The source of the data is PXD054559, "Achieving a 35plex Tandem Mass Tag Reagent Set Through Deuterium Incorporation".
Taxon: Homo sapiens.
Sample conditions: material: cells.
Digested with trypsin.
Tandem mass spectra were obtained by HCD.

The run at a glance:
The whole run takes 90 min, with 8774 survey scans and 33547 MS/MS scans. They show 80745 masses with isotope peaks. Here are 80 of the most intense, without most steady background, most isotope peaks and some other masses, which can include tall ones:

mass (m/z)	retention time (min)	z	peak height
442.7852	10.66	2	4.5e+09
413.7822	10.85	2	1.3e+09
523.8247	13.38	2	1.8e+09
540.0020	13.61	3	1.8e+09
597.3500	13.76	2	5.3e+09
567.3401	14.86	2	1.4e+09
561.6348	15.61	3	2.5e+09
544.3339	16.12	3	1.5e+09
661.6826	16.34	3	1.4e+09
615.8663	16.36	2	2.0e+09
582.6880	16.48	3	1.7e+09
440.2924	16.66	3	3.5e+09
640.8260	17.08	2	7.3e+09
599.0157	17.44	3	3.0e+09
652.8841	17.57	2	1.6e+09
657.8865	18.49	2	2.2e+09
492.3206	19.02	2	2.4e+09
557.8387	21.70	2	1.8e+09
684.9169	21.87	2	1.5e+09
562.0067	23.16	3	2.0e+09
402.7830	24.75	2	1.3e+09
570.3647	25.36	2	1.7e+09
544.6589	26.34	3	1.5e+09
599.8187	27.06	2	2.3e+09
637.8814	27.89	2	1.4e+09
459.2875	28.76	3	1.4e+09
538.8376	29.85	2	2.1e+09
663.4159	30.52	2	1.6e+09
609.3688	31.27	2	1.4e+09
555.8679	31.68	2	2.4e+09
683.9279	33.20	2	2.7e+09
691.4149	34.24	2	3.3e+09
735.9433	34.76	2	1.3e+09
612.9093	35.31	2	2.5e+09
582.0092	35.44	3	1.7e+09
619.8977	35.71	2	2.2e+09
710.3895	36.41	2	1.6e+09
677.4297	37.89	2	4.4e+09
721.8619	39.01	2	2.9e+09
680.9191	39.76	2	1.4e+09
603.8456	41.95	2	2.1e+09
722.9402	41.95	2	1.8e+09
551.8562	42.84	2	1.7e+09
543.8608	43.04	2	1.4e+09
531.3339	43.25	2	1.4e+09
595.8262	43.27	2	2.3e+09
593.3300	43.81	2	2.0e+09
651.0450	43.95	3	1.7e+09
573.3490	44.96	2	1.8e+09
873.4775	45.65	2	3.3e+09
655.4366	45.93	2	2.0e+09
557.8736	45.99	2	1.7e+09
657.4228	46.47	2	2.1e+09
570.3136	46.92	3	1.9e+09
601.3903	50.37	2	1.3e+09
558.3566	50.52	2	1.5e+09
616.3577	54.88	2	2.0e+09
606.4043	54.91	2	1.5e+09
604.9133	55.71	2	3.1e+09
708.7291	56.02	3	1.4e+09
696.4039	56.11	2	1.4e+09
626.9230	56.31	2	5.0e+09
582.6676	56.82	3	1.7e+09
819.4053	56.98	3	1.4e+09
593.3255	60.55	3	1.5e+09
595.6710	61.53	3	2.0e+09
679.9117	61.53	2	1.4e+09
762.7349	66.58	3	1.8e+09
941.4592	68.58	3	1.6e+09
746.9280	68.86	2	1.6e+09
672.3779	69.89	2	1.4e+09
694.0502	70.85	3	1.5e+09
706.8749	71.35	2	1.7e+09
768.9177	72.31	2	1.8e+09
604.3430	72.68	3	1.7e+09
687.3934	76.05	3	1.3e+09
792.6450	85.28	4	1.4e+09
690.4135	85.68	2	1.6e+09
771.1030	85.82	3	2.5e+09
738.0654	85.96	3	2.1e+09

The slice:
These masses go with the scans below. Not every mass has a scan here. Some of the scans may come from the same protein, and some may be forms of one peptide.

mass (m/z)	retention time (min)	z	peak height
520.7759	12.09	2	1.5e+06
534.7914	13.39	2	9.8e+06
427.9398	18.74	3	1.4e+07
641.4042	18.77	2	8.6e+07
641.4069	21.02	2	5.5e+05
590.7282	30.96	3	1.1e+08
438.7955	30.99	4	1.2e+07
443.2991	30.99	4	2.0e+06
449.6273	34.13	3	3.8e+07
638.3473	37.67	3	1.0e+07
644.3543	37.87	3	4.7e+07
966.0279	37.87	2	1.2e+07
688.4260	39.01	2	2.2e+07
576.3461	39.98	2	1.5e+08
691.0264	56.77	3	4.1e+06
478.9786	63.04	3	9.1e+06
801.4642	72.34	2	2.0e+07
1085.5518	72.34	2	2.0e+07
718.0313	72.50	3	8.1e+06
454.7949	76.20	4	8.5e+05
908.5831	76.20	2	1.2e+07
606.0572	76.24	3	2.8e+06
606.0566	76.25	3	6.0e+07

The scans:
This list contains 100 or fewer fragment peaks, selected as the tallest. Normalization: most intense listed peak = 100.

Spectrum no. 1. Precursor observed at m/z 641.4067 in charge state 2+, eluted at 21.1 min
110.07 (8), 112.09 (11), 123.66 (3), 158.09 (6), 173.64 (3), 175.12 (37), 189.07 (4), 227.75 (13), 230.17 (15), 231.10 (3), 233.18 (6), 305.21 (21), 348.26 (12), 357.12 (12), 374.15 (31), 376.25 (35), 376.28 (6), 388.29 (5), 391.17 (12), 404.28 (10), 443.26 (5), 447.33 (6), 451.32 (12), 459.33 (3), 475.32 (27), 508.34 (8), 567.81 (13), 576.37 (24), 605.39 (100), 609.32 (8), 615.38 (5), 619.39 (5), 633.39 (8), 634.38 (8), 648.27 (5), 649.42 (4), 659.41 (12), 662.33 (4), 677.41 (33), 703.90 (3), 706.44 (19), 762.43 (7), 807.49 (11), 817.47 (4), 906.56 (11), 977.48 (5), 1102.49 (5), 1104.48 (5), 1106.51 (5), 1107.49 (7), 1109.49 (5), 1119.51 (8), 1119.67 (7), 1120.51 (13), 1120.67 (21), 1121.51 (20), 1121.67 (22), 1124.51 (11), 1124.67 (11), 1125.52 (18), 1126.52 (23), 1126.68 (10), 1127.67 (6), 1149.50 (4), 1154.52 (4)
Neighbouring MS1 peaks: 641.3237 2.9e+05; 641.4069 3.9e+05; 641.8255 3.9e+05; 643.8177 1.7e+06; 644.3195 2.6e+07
Candidates, best first:
  [TMTpro]-AVTTPGK[TMTpro] (very strong)
Protein: Nucleolin (NCL, P19338)
Assignments: y1 (451.32) | y2 (508.34) | y3 (605.39) | y4 (706.44) | y5 (807.49) | y6 (906.56) | b1 (376.25) | b2 (475.32) | b3 (576.37) | b4 (677.41) | b4-18 (659.41) | a1 (348.26) | a2 (447.33) | a4 (649.42) | cleaved tag (305.21)

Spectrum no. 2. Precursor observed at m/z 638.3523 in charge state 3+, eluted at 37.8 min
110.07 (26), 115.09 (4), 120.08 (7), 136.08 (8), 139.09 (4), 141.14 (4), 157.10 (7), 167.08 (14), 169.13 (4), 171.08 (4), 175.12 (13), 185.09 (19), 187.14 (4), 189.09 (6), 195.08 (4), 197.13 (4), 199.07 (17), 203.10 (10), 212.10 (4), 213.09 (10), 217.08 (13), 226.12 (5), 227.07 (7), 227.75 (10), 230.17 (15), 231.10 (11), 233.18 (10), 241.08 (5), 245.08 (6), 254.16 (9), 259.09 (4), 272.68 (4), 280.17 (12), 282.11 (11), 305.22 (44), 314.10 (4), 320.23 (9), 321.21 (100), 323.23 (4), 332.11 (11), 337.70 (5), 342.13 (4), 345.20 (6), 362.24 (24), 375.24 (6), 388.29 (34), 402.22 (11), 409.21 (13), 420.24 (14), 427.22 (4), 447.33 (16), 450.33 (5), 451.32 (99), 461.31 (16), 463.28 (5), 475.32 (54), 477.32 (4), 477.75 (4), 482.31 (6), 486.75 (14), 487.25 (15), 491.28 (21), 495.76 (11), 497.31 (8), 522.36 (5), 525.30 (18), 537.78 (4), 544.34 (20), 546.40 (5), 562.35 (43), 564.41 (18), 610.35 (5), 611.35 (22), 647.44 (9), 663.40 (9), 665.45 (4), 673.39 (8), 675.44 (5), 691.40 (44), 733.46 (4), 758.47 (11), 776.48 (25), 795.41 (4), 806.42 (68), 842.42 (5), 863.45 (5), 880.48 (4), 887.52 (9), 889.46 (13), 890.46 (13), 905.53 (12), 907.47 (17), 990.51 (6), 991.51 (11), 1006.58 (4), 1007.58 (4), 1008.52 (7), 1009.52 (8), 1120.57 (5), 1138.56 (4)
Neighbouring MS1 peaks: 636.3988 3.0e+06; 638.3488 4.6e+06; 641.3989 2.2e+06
Candidates, best first: not identified

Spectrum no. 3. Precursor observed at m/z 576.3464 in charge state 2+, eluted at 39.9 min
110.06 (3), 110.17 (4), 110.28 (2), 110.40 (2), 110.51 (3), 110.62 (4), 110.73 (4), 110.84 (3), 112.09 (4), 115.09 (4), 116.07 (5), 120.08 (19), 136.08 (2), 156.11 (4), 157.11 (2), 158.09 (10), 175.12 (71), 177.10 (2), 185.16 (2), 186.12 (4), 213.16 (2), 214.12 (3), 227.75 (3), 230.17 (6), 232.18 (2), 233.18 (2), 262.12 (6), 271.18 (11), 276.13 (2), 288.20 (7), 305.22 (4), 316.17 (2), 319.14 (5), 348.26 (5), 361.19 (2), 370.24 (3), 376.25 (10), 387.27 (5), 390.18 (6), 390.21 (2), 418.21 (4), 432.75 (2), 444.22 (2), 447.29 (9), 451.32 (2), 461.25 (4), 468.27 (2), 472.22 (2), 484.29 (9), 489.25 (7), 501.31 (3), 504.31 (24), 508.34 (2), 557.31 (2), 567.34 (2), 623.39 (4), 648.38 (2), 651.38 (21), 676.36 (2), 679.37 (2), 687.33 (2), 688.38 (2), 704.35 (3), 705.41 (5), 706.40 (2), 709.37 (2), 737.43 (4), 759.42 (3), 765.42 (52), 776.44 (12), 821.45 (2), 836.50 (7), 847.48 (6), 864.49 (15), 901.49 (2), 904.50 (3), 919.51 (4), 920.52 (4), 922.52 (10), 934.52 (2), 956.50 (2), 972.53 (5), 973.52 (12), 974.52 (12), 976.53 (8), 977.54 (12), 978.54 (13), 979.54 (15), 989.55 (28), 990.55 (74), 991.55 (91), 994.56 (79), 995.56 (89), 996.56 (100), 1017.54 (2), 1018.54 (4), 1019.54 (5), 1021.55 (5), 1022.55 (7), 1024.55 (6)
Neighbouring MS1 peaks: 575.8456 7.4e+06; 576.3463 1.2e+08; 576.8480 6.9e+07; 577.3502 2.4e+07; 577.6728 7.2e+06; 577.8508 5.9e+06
Candidates, best first:
  [TMTpro]-AAGFNVLR (very strong)
Protein: Heat shock 70 kDa protein 14 (HSPA14, Q0VDF9)
Assignments: y1 (175.12) | y2 (288.20) | y3 (387.27) | y4 (501.31) | y5 (648.38) | y6 (705.41) | y7 (776.44) | b1 (376.25) | b2 (447.29) | b3 (504.31) | b4 (651.38) | b5 (765.42) | b6 (864.49) | y1-18 (157.11) | y1-17 (158.09) | y2-17 (271.18) | y3-17 (370.24) | y4-17 (484.29) | y6-17 (688.38) | y7-17 (759.42) | b6-17 (847.48) | a1 (348.26) | a4 (623.39) | a5 (737.43) | a6 (836.50) | p-18^2 (567.34) | int. AGF (276.13) | int. GFN (319.14) | int. FNV (361.19) | int. AGFN (390.18) | int. GFNV (418.21) | immonium R-17 (112.09) | immonium F (120.08) | cleaved tag (305.22)

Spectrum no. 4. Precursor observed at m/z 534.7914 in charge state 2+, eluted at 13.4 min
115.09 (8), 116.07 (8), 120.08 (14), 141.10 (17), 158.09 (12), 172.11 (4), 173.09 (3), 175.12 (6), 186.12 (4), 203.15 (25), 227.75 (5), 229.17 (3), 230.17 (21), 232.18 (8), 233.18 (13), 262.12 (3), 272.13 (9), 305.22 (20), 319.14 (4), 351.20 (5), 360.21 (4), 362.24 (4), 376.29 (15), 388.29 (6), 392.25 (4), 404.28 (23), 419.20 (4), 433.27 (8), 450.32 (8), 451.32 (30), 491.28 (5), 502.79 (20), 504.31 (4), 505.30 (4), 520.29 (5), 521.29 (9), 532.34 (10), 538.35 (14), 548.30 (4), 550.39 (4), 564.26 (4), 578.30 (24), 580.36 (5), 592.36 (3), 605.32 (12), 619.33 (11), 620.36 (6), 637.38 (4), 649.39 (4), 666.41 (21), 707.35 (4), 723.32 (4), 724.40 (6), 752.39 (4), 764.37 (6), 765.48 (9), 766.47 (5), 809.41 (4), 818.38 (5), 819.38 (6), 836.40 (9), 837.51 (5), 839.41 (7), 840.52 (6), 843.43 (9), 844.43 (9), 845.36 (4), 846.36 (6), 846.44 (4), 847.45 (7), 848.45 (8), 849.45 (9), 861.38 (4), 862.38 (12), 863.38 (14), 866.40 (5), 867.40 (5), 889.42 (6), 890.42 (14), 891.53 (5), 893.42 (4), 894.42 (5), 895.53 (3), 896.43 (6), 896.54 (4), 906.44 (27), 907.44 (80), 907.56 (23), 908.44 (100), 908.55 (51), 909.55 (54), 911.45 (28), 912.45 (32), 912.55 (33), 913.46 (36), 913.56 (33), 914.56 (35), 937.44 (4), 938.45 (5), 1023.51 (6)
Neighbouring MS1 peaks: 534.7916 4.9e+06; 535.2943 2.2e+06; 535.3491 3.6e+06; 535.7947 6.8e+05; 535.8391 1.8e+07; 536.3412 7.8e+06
Candidates, best first:
  [TMTpro]-GEGGFGGR[Dimethyl] (weak)
Protein: Nucleolin (NCL, P19338), if the peptide is right
Assignments: y1 (203.15) | y5 (521.29) | y6 (578.30) | y7 (707.35) | b1 (362.24) | b2 (491.28) | b3 (548.30) | b4 (605.32) | b5 (752.39) | b6 (809.41) | y1-17 (186.12) | a5 (724.40) | immonium F (120.08) | cleaved tag (305.22)

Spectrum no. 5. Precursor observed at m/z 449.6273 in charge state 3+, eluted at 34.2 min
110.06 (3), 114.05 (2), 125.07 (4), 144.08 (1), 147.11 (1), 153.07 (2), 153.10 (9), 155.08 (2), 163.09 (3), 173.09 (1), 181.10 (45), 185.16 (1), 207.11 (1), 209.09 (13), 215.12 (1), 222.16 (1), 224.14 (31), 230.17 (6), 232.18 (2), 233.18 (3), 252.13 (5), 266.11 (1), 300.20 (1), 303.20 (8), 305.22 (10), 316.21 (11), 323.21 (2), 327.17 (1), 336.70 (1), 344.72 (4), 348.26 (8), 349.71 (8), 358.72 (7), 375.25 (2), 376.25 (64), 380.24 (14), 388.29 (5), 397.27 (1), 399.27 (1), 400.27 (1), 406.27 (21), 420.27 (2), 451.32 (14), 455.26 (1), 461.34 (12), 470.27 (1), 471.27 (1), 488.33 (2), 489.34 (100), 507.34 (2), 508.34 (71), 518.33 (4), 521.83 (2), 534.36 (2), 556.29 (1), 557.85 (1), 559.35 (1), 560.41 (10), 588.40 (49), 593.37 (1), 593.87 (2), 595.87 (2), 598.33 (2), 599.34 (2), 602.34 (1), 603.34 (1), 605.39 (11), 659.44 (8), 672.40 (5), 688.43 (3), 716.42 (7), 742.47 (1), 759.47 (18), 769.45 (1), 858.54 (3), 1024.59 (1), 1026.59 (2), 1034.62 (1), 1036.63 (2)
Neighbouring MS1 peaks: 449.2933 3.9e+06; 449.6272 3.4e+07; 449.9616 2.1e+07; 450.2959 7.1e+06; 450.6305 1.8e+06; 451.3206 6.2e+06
Candidates, best first:
  [TMTpro]-ALVAT[Dehydrated]PGK[TMTpro] (strong)
Protein: Nucleolin (NCL, P19338)
Assignments: y1 (451.32) | y2 (508.34) | y3 (605.39) | y3^2 (303.20) | y4 (688.43) | y4^2 (344.72) | y5 (759.47) | y5^2 (380.24) | y6 (858.54) | b1 (376.25) | b2 (489.34) | b3 (588.40) | b4 (659.44) | b5 (742.47) | a1 (348.26) | a2 (461.34) | a3 (560.41) | int. T[Dehydrated]P-28 (153.10) | int. AT[Dehydrated] (155.08) | int. T[Dehydrated]P-18 (163.09) | int. T[Dehydrated]P (181.10) | int. AT[Dehydrated]P (252.13) | cleaved tag (305.22)

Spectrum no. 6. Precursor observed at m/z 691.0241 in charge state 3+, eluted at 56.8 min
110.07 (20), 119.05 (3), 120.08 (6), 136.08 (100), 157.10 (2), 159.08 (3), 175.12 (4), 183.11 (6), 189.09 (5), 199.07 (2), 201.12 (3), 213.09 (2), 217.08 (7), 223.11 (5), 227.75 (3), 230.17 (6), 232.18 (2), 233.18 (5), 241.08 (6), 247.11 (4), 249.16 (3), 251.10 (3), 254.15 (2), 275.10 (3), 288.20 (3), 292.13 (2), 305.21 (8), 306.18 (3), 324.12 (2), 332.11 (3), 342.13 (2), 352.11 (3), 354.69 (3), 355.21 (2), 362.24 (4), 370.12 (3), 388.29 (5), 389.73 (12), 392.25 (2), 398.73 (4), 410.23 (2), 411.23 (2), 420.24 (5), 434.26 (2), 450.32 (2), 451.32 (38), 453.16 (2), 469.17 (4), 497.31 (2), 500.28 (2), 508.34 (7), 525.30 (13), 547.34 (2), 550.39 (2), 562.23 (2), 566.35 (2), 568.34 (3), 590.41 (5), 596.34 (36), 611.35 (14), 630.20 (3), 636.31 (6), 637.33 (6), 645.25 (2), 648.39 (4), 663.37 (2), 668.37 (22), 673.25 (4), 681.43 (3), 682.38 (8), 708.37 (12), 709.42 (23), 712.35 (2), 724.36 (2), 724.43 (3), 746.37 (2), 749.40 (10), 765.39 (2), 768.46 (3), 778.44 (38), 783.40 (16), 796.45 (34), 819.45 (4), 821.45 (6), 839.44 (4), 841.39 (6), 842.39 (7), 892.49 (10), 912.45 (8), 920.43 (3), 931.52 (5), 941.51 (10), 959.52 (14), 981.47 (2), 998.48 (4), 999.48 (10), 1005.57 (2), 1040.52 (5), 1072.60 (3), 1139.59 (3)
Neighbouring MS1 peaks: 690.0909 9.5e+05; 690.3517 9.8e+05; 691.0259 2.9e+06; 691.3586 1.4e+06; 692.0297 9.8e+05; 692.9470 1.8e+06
Candidates, best first:
  [TMTpro]-GYALSYLSEDGC[Carbamidomethyl]K[TMTpro] (very strong)
Protein: SH2 domain-containing protein 4A (SH2D4A, Q9H788)
Assignments: y1 (451.32) | y2 (611.35) | y2^2 (306.18) | y3 (668.37) | y4 (783.40) | y6 (999.48) | b1 (362.24) | b2 (525.30) | b3 (596.34) | b4 (709.42) | b5 (796.45) | b6 (959.52) | b7 (1072.60) | y4-18 (765.39) | y6-18 (981.47) | b5-18 (778.44) | b6-18 (941.51) | a2 (497.31) | a3 (568.34) | a5 (768.46) | a6 (931.52) | int. LS-18 (183.11) | int. SE-28 (189.09) | int. SE-18 (199.07) | int. LS (201.12) | int. SE (217.08) | int. SY-28 (223.11) | int. SY (251.10) | int. SED (332.11) | immonium Y (136.08) | cleaved tag (305.21)

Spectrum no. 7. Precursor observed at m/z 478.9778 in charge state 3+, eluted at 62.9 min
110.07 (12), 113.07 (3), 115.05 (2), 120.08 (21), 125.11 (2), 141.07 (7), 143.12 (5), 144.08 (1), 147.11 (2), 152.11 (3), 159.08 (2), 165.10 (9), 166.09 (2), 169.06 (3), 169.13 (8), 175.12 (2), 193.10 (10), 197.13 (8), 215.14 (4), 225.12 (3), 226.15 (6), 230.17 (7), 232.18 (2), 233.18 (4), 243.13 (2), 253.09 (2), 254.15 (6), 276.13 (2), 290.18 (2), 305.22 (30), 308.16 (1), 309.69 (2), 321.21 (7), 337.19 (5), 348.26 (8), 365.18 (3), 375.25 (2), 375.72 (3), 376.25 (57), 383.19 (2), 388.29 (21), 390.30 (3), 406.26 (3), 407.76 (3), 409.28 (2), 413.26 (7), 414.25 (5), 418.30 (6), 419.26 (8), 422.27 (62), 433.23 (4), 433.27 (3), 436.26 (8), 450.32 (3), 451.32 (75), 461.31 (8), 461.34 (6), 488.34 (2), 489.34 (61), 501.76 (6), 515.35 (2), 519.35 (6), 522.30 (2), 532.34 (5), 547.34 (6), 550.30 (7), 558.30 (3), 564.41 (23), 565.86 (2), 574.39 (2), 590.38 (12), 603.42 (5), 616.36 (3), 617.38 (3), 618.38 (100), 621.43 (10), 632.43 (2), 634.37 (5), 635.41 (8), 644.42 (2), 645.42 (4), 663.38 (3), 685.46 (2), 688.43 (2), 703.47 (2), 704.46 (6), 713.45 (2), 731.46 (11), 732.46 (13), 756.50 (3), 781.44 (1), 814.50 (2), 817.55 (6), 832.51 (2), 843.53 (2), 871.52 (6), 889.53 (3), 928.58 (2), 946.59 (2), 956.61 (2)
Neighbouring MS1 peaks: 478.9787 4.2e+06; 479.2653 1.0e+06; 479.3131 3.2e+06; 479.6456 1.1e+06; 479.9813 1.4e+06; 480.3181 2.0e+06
Candidates, best first:
  [TMTpro]-ALELT[Dehydrated]GLK[TMTpro] (strong)
Protein: Nucleolin (NCL, P19338)
Assignments: y1 (451.32) | y2 (564.41) | y3 (621.43) | y4 (704.46) | y5 (817.55) | y5^2 (409.28) | y6 (946.59) | b1 (376.25) | b2 (489.34) | b3 (618.38) | b4 (731.46) | b5 (814.50) | b6 (871.52) | y6-18 (928.58) | b4-18 (713.45) | a1 (348.26) | a2 (461.34) | a3 (590.38) | a4 (703.47) | a6 (843.53) | int. T[Dehydrated]G-28 (113.07) | int. T[Dehydrated]G (141.07) | int. LT[Dehydrated]-28 (169.13) | int. LT[Dehydrated] (197.13) | int. LE-28 (215.14) | int. LE-18 (225.12) | int. LE (243.13) | int. LT[Dehydrated]G (254.15) | int. ELT[Dehydrated]G (383.19) | cleaved tag (305.22)

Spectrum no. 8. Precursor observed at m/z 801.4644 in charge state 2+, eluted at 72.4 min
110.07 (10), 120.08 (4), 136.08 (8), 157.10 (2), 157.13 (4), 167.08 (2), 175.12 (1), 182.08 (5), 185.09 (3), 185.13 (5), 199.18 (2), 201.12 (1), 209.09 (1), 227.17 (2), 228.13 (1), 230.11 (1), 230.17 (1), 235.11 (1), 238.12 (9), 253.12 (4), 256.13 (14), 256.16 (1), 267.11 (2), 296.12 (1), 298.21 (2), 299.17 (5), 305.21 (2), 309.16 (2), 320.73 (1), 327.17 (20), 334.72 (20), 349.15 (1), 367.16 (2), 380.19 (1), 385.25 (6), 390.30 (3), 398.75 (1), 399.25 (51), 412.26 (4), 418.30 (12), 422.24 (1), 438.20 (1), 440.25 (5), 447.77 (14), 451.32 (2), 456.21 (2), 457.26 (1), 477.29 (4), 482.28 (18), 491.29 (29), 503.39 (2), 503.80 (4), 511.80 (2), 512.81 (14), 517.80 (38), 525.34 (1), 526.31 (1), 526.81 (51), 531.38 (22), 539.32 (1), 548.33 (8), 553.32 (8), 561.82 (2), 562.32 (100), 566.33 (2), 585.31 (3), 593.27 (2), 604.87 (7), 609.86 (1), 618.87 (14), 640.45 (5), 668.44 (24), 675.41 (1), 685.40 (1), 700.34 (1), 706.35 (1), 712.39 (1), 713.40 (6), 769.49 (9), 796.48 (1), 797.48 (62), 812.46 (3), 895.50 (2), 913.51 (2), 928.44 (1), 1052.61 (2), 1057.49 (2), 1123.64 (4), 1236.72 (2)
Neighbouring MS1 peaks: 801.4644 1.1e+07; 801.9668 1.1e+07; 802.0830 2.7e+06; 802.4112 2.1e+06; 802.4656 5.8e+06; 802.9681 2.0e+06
Candidates, best first:
  [TMTpro]-LIHEPSAALLAY (very strong)
Protein: Heat shock 70 kDa protein 14 (HSPA14, Q0VDF9)
Assignments: y1 (182.08) | y2 (253.12) | b1 (418.30) | b2 (531.38) | b3 (668.44) | b4 (797.48) | b6^2 (491.29) | b7 (1052.61) | b7^2 (526.81) | b8 (1123.64) | b8^2 (562.32) | b9 (1236.72) | b9^2 (618.87) | b10^2 (675.41) | y2-18 (235.11) | b6-18^2 (482.28) | b7-18^2 (517.80) | b8-18^2 (553.32) | b9-18^2 (609.86) | a1 (390.30) | a2 (503.39) | a3 (640.45) | a4 (769.49) | int. PS-28 (157.10) | int. AL-28 (157.13) | int. PS-18 (167.08) | int. PS (185.09) | int. AL (185.13) | int. LL-28 (199.18) | int. LL (227.17) | int. SAA (230.11) | int. PSA-18 (238.12) | int. PSA (256.13) | int. AAL (256.16) | int. HE (267.11) | int. ALL (298.21) | int. PSAA (327.17) | int. IHE (380.19) | int. PSAAL (440.25) | immonium H (110.07) | immonium Y (136.08) | cleaved tag (305.21)

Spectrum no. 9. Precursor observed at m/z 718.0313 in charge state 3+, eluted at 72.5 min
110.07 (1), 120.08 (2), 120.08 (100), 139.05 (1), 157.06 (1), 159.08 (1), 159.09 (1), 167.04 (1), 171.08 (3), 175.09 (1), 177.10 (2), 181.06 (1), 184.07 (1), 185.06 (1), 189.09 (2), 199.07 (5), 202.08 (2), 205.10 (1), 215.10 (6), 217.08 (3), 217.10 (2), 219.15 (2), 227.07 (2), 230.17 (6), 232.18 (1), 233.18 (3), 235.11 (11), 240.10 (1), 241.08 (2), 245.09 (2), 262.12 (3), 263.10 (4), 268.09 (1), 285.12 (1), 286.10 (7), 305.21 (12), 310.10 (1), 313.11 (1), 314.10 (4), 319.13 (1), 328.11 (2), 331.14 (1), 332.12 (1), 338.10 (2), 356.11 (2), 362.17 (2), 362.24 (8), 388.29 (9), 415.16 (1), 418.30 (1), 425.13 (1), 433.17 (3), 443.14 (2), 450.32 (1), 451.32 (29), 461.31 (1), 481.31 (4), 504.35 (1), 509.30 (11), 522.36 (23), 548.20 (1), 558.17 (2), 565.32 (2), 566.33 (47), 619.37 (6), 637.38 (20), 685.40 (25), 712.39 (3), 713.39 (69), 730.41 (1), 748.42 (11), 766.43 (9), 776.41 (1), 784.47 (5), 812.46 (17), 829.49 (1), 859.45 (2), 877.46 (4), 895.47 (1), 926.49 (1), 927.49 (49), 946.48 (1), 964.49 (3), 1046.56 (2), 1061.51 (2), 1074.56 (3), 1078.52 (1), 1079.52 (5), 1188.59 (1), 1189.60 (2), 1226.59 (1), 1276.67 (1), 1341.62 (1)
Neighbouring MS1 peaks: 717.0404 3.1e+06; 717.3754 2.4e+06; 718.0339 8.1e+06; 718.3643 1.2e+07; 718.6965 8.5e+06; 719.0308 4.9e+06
Candidates, best first: no reliable match

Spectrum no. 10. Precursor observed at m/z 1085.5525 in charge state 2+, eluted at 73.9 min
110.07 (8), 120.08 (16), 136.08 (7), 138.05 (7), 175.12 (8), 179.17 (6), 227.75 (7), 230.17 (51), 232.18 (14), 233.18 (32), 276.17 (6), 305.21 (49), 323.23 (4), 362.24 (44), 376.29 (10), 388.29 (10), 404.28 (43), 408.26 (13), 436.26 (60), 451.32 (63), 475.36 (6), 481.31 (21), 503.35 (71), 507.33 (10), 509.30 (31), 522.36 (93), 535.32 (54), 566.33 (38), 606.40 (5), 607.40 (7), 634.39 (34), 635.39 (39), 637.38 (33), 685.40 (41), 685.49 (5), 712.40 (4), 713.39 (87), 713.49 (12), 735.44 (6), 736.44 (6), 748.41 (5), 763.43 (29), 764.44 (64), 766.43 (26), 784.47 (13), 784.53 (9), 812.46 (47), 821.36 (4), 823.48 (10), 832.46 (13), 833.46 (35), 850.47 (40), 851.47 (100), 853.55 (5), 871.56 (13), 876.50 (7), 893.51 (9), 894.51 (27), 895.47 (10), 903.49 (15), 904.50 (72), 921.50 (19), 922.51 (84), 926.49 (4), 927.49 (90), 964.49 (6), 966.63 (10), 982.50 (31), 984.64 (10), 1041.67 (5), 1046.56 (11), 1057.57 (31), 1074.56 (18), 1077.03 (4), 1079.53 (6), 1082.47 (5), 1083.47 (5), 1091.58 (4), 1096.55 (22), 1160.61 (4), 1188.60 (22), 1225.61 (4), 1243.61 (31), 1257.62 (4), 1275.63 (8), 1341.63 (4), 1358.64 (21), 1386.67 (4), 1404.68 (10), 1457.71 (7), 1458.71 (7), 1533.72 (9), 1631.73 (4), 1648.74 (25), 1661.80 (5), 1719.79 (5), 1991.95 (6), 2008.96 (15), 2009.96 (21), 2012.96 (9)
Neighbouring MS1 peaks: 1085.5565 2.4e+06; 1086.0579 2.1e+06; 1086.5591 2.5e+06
Candidates, best first:
  [TMTpro]-GFGFVDFNSEEDAK[TMTpro] (very strong)
Protein: Nucleolin (NCL, P19338)
Assignments: y1 (451.32) | y2 (522.36) | y3 (637.38) | y4 (766.43) | y5 (895.47) | y6 (982.50) | y7 (1096.55) | y8 (1243.61) | y9 (1358.64) | y10 (1457.71) | y12 (1661.80) | b1 (362.24) | b2 (509.30) | b3 (566.33) | b4 (713.39) | b5 (812.46) | b6 (927.49) | b7 (1074.56) | b8 (1188.60) | b9 (1275.63) | b10 (1404.68) | b11 (1533.72) | b12 (1648.74) | b13 (1719.79) | y4-18 (748.41) | y6-18 (964.49) | y7-17 (1079.53) | y8-18 (1225.61) | y9-17 (1341.63) | b9-18 (1257.62) | b10-18 (1386.67) | b12-17 (1631.73) | a2 (481.31) | a4 (685.40) | a5 (784.47) | a7 (1046.56) | a8 (1160.61) | p-17^2 (1077.03) | immonium F (120.08) | cleaved tag (305.21) | y10 M+1 (1458.71)

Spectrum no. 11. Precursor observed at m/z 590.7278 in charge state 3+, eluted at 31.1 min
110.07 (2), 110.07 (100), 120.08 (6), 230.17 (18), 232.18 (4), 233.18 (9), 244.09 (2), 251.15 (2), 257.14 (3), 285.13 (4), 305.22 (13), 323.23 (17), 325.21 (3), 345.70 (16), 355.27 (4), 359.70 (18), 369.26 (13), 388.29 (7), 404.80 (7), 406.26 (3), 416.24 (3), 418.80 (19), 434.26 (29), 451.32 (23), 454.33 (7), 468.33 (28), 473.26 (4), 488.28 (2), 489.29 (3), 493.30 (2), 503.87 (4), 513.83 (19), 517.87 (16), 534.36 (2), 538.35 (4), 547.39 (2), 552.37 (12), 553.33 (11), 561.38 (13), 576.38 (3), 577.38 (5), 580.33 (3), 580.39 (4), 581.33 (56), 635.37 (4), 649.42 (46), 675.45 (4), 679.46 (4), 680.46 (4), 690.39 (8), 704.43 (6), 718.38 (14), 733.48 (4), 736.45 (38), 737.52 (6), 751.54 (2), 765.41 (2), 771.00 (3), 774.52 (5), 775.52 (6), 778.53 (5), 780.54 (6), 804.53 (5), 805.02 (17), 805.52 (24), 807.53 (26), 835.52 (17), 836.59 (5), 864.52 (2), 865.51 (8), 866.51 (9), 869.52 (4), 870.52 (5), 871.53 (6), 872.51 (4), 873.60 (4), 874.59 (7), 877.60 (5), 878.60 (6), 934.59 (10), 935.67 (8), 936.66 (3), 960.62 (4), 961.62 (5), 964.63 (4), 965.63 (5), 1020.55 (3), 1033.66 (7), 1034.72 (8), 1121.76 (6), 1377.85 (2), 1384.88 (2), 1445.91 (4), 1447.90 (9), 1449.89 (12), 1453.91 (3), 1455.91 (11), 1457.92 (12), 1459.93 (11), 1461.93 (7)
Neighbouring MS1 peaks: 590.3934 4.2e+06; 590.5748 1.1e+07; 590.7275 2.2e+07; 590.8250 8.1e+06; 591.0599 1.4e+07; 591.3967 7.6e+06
Candidates, best first:
  [TMTpro]-K[TMTpro]VVVSPTK[TMTpro] (very strong)
Protein: Nucleolin (NCL, P19338)
Assignments: y1 (451.32) | y2 (552.37) | y3 (649.42) | y3^2 (325.21) | y4 (736.45) | y5 (835.52) | y6 (934.59) | y7 (1033.66) | b1 (737.52) | b1^2 (369.26) | b2 (836.59) | b2^2 (418.80) | b3^2 (468.33) | b4 (1034.72) | b4^2 (517.87) | b5 (1121.76) | b5^2 (561.38) | y2-18 (534.36) | cleaved tag (305.22)

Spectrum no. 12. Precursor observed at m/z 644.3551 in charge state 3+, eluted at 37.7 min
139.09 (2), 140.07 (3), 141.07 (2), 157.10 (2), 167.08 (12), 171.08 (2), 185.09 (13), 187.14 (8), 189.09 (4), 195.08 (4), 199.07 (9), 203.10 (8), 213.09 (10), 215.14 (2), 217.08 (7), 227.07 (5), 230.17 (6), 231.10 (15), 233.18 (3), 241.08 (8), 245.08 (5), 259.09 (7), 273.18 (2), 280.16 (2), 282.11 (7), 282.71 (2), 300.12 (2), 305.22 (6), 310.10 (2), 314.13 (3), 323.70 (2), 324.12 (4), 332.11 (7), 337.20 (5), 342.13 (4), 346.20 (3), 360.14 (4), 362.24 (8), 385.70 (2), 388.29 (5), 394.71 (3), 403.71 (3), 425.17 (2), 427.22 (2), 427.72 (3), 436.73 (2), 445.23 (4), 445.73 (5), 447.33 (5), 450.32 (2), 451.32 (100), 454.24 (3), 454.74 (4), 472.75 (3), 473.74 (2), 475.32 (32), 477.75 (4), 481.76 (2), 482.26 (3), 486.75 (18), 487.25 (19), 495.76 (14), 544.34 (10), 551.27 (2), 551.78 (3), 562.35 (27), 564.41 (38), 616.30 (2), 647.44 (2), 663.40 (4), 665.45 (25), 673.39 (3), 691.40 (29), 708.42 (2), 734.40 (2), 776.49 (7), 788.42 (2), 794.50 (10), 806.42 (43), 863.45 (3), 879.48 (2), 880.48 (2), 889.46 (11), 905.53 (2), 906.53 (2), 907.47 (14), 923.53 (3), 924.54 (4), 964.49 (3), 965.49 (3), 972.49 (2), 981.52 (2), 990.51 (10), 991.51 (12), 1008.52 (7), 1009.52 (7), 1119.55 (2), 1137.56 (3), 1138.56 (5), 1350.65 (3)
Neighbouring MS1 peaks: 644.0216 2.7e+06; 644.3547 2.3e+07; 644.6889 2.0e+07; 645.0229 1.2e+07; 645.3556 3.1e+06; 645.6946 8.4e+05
Candidates, best first:
  [TMTpro]-GLSEDTTEETLK[TMTpro] (very strong)
Protein: Nucleolin (NCL, P19338)
Assignments: y1 (451.32) | y2 (564.41) | y2^2 (282.71) | y3 (665.45) | y4 (794.50) | y5 (923.53) | b1 (362.24) | b2 (475.32) | b3 (562.35) | b4 (691.40) | b5 (806.42) | b6 (907.47) | b7 (1008.52) | b8 (1137.56) | y3-18 (647.44) | y4-18 (776.49) | y5-18 (905.53) | b3-18 (544.34) | b4-18 (673.39) | b5-18 (788.42) | b6-18 (889.46) | b7-18 (990.51) | b8-18 (1119.55) | a2 (447.33) | a4 (663.40) | a6 (879.48) | int. TT-18 (185.09) | int. TL-28 (187.14) | int. SE-28 (189.09) | int. SE-18 (199.07) | int. TT (203.10) | int. TE-18 (213.09) | int. TL (215.14) | int. SE (217.08) | int. ED-18 (227.07) | int. TE (231.10) | int. EE-18 (241.08) | int. ED (245.08) | int. EE (259.09) | int. SED (332.11) | int. TEE-18 (342.13) | int. TEE (360.14) | cleaved tag (305.22) | a6 M+1 (880.48) | y5 M+1 (924.54) | b7-18 M+1 (991.51) | b7 M+1 (1009.52)

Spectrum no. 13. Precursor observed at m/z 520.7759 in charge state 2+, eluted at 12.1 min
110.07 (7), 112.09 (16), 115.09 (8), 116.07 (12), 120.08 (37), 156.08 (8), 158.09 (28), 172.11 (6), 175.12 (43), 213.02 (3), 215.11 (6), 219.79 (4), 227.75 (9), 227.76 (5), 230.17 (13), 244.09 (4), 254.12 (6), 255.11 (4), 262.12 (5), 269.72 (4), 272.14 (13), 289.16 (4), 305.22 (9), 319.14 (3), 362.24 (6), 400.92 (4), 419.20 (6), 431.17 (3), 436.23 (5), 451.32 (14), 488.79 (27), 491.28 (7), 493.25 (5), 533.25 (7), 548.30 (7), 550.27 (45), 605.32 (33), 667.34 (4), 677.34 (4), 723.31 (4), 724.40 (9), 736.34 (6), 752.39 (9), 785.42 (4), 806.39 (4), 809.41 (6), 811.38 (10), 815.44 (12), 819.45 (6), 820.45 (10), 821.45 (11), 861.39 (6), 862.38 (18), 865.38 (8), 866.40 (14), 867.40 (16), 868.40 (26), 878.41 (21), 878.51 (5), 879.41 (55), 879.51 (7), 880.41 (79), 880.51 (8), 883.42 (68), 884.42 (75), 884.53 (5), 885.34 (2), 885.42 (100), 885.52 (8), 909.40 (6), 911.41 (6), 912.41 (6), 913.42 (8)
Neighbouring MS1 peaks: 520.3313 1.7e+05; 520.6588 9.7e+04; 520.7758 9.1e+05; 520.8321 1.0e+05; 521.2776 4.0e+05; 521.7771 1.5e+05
Candidates, best first:
  [TMTpro]-GEGGFGGR (very strong)
Protein: Nucleolin (NCL, P19338)
Assignments: y1 (175.12) | y3 (289.16) | y4 (436.23) | y5 (493.25) | y6 (550.27) | b1 (362.24) | b2 (491.28) | b3 (548.30) | b4 (605.32) | b5 (752.39) | b6 (809.41) | y1-17 (158.09) | y2-17 (215.11) | y3-17 (272.14) | y4-17 (419.20) | y6-17 (533.25) | a5 (724.40) | int. EGG (244.09) | int. GGF (262.12) | int. GGFG (319.14) | immonium R-17 (112.09) | immonium F (120.08) | cleaved tag (305.22)

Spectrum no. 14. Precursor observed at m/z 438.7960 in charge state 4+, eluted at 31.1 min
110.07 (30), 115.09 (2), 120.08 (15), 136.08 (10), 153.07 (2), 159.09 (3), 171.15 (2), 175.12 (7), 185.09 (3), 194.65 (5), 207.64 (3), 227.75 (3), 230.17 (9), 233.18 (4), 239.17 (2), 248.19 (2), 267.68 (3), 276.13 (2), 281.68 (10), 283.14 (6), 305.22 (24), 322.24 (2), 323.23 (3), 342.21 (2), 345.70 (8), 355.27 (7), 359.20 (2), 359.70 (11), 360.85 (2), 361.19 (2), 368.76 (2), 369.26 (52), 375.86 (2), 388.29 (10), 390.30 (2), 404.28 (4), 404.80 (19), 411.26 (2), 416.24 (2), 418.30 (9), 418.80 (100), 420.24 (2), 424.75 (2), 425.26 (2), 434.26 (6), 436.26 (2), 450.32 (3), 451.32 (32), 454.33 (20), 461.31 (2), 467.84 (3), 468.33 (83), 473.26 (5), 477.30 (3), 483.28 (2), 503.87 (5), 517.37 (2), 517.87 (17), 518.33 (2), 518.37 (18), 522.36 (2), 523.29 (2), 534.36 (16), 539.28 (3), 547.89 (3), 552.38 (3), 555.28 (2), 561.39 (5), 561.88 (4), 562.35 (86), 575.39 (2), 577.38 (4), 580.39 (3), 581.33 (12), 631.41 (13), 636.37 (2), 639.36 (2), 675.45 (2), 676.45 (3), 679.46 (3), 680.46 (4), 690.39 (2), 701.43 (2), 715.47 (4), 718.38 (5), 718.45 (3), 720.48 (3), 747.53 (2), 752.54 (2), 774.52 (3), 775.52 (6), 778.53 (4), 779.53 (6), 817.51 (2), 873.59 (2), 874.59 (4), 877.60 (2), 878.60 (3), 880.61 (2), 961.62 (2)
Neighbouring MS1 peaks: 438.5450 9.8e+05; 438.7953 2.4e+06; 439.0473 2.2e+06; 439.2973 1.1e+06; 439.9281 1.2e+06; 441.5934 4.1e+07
Compared with scan 11, the neutral mass is about 18.01 Da lighter. The peaks in common include that scan's b1^2, b2^2, b3^2, b4^2 and y1. Moved by the same mass: scan 11's y2 to 534.36, y3 to 631.41, y4 to 718.45, y5 to 817.51.
Candidates, best first:
  [TMTpro]-K[TMTpro]VVVSPT[Dehydrated]K[TMTpro] (strong)
Protein: Nucleolin (NCL, P19338)
Assignments: y1 (451.32) | y2 (534.36) | y2^2 (267.68) | y3 (631.41) | y4 (718.45) | y5 (817.51) | b1^2 (369.26) | b2^2 (418.80) | b3^2 (468.33) | b4^2 (517.87) | b5-18^2 (552.38) | cleaved tag (305.22) | b4^2 M+1 (518.37)

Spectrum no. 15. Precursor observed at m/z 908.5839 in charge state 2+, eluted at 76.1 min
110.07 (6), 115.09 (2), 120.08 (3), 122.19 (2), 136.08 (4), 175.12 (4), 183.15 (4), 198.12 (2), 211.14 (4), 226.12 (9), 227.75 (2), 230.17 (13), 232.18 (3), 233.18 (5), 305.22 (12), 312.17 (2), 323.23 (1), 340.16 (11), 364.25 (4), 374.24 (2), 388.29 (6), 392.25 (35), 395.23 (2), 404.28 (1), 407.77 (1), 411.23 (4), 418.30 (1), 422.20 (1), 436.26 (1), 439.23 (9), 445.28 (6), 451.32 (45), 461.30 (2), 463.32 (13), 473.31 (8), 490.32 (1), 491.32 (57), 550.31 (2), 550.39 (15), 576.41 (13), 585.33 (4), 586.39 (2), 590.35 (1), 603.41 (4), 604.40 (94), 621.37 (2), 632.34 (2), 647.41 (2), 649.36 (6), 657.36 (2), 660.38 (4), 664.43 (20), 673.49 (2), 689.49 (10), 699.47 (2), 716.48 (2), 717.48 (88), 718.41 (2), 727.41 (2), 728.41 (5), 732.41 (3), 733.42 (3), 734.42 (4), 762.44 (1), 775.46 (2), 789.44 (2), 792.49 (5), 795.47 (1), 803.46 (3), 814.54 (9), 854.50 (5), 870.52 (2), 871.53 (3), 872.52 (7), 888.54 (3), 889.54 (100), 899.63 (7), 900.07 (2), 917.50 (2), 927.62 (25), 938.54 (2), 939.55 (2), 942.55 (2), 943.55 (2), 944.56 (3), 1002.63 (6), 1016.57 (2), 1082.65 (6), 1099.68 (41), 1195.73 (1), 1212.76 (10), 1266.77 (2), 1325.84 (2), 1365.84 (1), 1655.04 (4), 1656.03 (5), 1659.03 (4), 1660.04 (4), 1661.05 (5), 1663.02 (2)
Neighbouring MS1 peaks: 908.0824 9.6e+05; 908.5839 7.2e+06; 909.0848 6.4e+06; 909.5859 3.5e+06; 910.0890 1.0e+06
Candidates, best first:
  [TMTpro]-SVILPLPQNVK[TMTpro] (very strong)
Protein: Translation initiation factor eIF2 assembly protein (CDC123, O75794)
Assignments: y1 (451.32) | y2 (550.39) | y3 (664.43) | y4 (792.49) | y5 (889.54) | y5^2 (445.28) | y6 (1002.63) | y7 (1099.68) | y8 (1212.76) | y9 (1325.84) | b1 (392.25) | b2 (491.32) | b3 (604.40) | b4 (717.48) | b5 (814.54) | b6 (927.62) | b9 (1266.77) | b10 (1365.84) | y3-17 (647.41) | y4-17 (775.46) | y5-17 (872.52) | y7-17 (1082.65) | y8-17 (1195.73) | b2-18 (473.31) | b3-18 (586.39) | b4-18 (699.47) | a1 (364.25) | a2 (463.32) | a3 (576.41) | a4 (689.49) | a6 (899.63) | p-17^2 (900.07) | int. LP-28 (183.15) | int. PQ-28 (198.12) | int. LP (211.14) | int. PQ (226.12) | int. PQN (340.16) | int. PLPQ (436.26) | int. PQNV (439.23) | int. PLPQNV (649.36) | cleaved tag (305.22)

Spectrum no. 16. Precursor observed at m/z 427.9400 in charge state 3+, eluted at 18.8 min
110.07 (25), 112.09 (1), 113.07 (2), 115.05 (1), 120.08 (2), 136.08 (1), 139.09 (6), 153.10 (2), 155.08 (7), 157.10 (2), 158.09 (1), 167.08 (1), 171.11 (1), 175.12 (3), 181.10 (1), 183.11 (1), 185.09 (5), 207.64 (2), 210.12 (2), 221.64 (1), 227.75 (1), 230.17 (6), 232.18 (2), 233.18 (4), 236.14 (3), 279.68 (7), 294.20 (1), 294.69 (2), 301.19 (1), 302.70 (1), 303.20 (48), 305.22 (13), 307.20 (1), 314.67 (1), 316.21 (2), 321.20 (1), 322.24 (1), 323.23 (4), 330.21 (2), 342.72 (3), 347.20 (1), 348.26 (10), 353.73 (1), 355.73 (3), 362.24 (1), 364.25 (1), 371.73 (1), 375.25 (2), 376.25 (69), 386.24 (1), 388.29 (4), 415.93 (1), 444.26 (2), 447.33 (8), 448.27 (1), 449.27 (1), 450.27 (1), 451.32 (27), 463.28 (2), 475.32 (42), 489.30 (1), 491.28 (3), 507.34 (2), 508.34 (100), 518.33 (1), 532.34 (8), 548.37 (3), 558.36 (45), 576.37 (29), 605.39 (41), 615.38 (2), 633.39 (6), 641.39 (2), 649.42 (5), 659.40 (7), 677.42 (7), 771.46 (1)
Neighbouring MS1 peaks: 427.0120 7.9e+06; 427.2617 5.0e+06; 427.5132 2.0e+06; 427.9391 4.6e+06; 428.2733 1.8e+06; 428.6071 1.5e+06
Same neutral mass as scan 1, in a different charge state, but 2 min earlier. Shared peaks include scan 1's b1, b2, b3, b4, y1, y2 and y3.
Candidates, best first:
  [TMTpro]-AVTTPGK[TMTpro] (very strong)
Protein: Nucleolin (NCL, P19338)
Assignments: y1 (451.32) | y2 (508.34) | y3 (605.39) | y3^2 (303.20) | y4^2 (353.73) | b1 (376.25) | b2 (475.32) | b3 (576.37) | b4 (677.42) | b3-18 (558.36) | b4-18 (659.40) | a1 (348.26) | a2 (447.33) | a3 (548.37) | a4 (649.42) | int. PG (155.08) | cleaved tag (305.22)

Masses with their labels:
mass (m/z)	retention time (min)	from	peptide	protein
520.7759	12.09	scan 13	[TMTpro]-GEGGFGGR	NCL
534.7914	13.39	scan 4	[TMTpro]-GEGGFGGR[Dimethyl] (only a guess)	NCL, if the peptide is right
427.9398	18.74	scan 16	[TMTpro]-AVTTPGK[TMTpro]	NCL
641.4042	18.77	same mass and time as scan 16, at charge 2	[TMTpro]-AVTTPGK[TMTpro]	NCL
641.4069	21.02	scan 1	[TMTpro]-AVTTPGK[TMTpro]	NCL
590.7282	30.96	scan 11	[TMTpro]-K[TMTpro]VVVSPTK[TMTpro]	NCL
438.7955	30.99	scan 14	[TMTpro]-K[TMTpro]VVVSPT[Dehydrated]K[TMTpro]	NCL
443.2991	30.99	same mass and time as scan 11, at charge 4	[TMTpro]-K[TMTpro]VVVSPTK[TMTpro]	NCL
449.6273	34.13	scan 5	[TMTpro]-ALVAT[Dehydrated]PGK[TMTpro]	NCL
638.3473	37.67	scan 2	unassigned	-
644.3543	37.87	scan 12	[TMTpro]-GLSEDTTEETLK[TMTpro]	NCL
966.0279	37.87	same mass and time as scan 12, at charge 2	[TMTpro]-GLSEDTTEETLK[TMTpro]	NCL
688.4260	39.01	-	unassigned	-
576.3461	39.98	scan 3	[TMTpro]-AAGFNVLR	HSPA14
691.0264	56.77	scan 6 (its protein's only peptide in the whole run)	[TMTpro]-GYALSYLSEDGC[Carbamidomethyl]K[TMTpro]	SH2D4A (rests on one peptide)
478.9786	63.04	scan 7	[TMTpro]-ALELT[Dehydrated]GLK[TMTpro]	NCL
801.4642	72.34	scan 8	[TMTpro]-LIHEPSAALLAY	HSPA14
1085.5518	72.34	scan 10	[TMTpro]-GFGFVDFNSEEDAK[TMTpro]	NCL
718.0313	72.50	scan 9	unassigned	-
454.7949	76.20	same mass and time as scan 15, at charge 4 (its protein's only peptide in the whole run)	[TMTpro]-SVILPLPQNVK[TMTpro]	CDC123 (rests on one peptide)
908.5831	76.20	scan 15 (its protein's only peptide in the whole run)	[TMTpro]-SVILPLPQNVK[TMTpro]	CDC123 (rests on one peptide)
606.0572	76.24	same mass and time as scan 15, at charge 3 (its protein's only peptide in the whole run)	[TMTpro]-SVILPLPQNVK[TMTpro]	CDC123 (rests on one peptide)
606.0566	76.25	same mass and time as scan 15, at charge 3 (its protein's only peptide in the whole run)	[TMTpro]-SVILPLPQNVK[TMTpro]	CDC123 (rests on one peptide)

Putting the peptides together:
- Scans 1, 5, 7, 10, 11, 12, 13, 14 and 16: 7 peptides of Nucleolin (NCL, P19338). These scans cover residues 63-70, 103-109, 117-124, 363-370, 578-589, 611-624 and 649-656 of its 710 residues. Scan 4 may belong here too.
- Scans 3 and 8: 2 peptides of Heat shock 70 kDa protein 14 (HSPA14, Q0VDF9). These scans cover residues 161-180 of its 509 residues.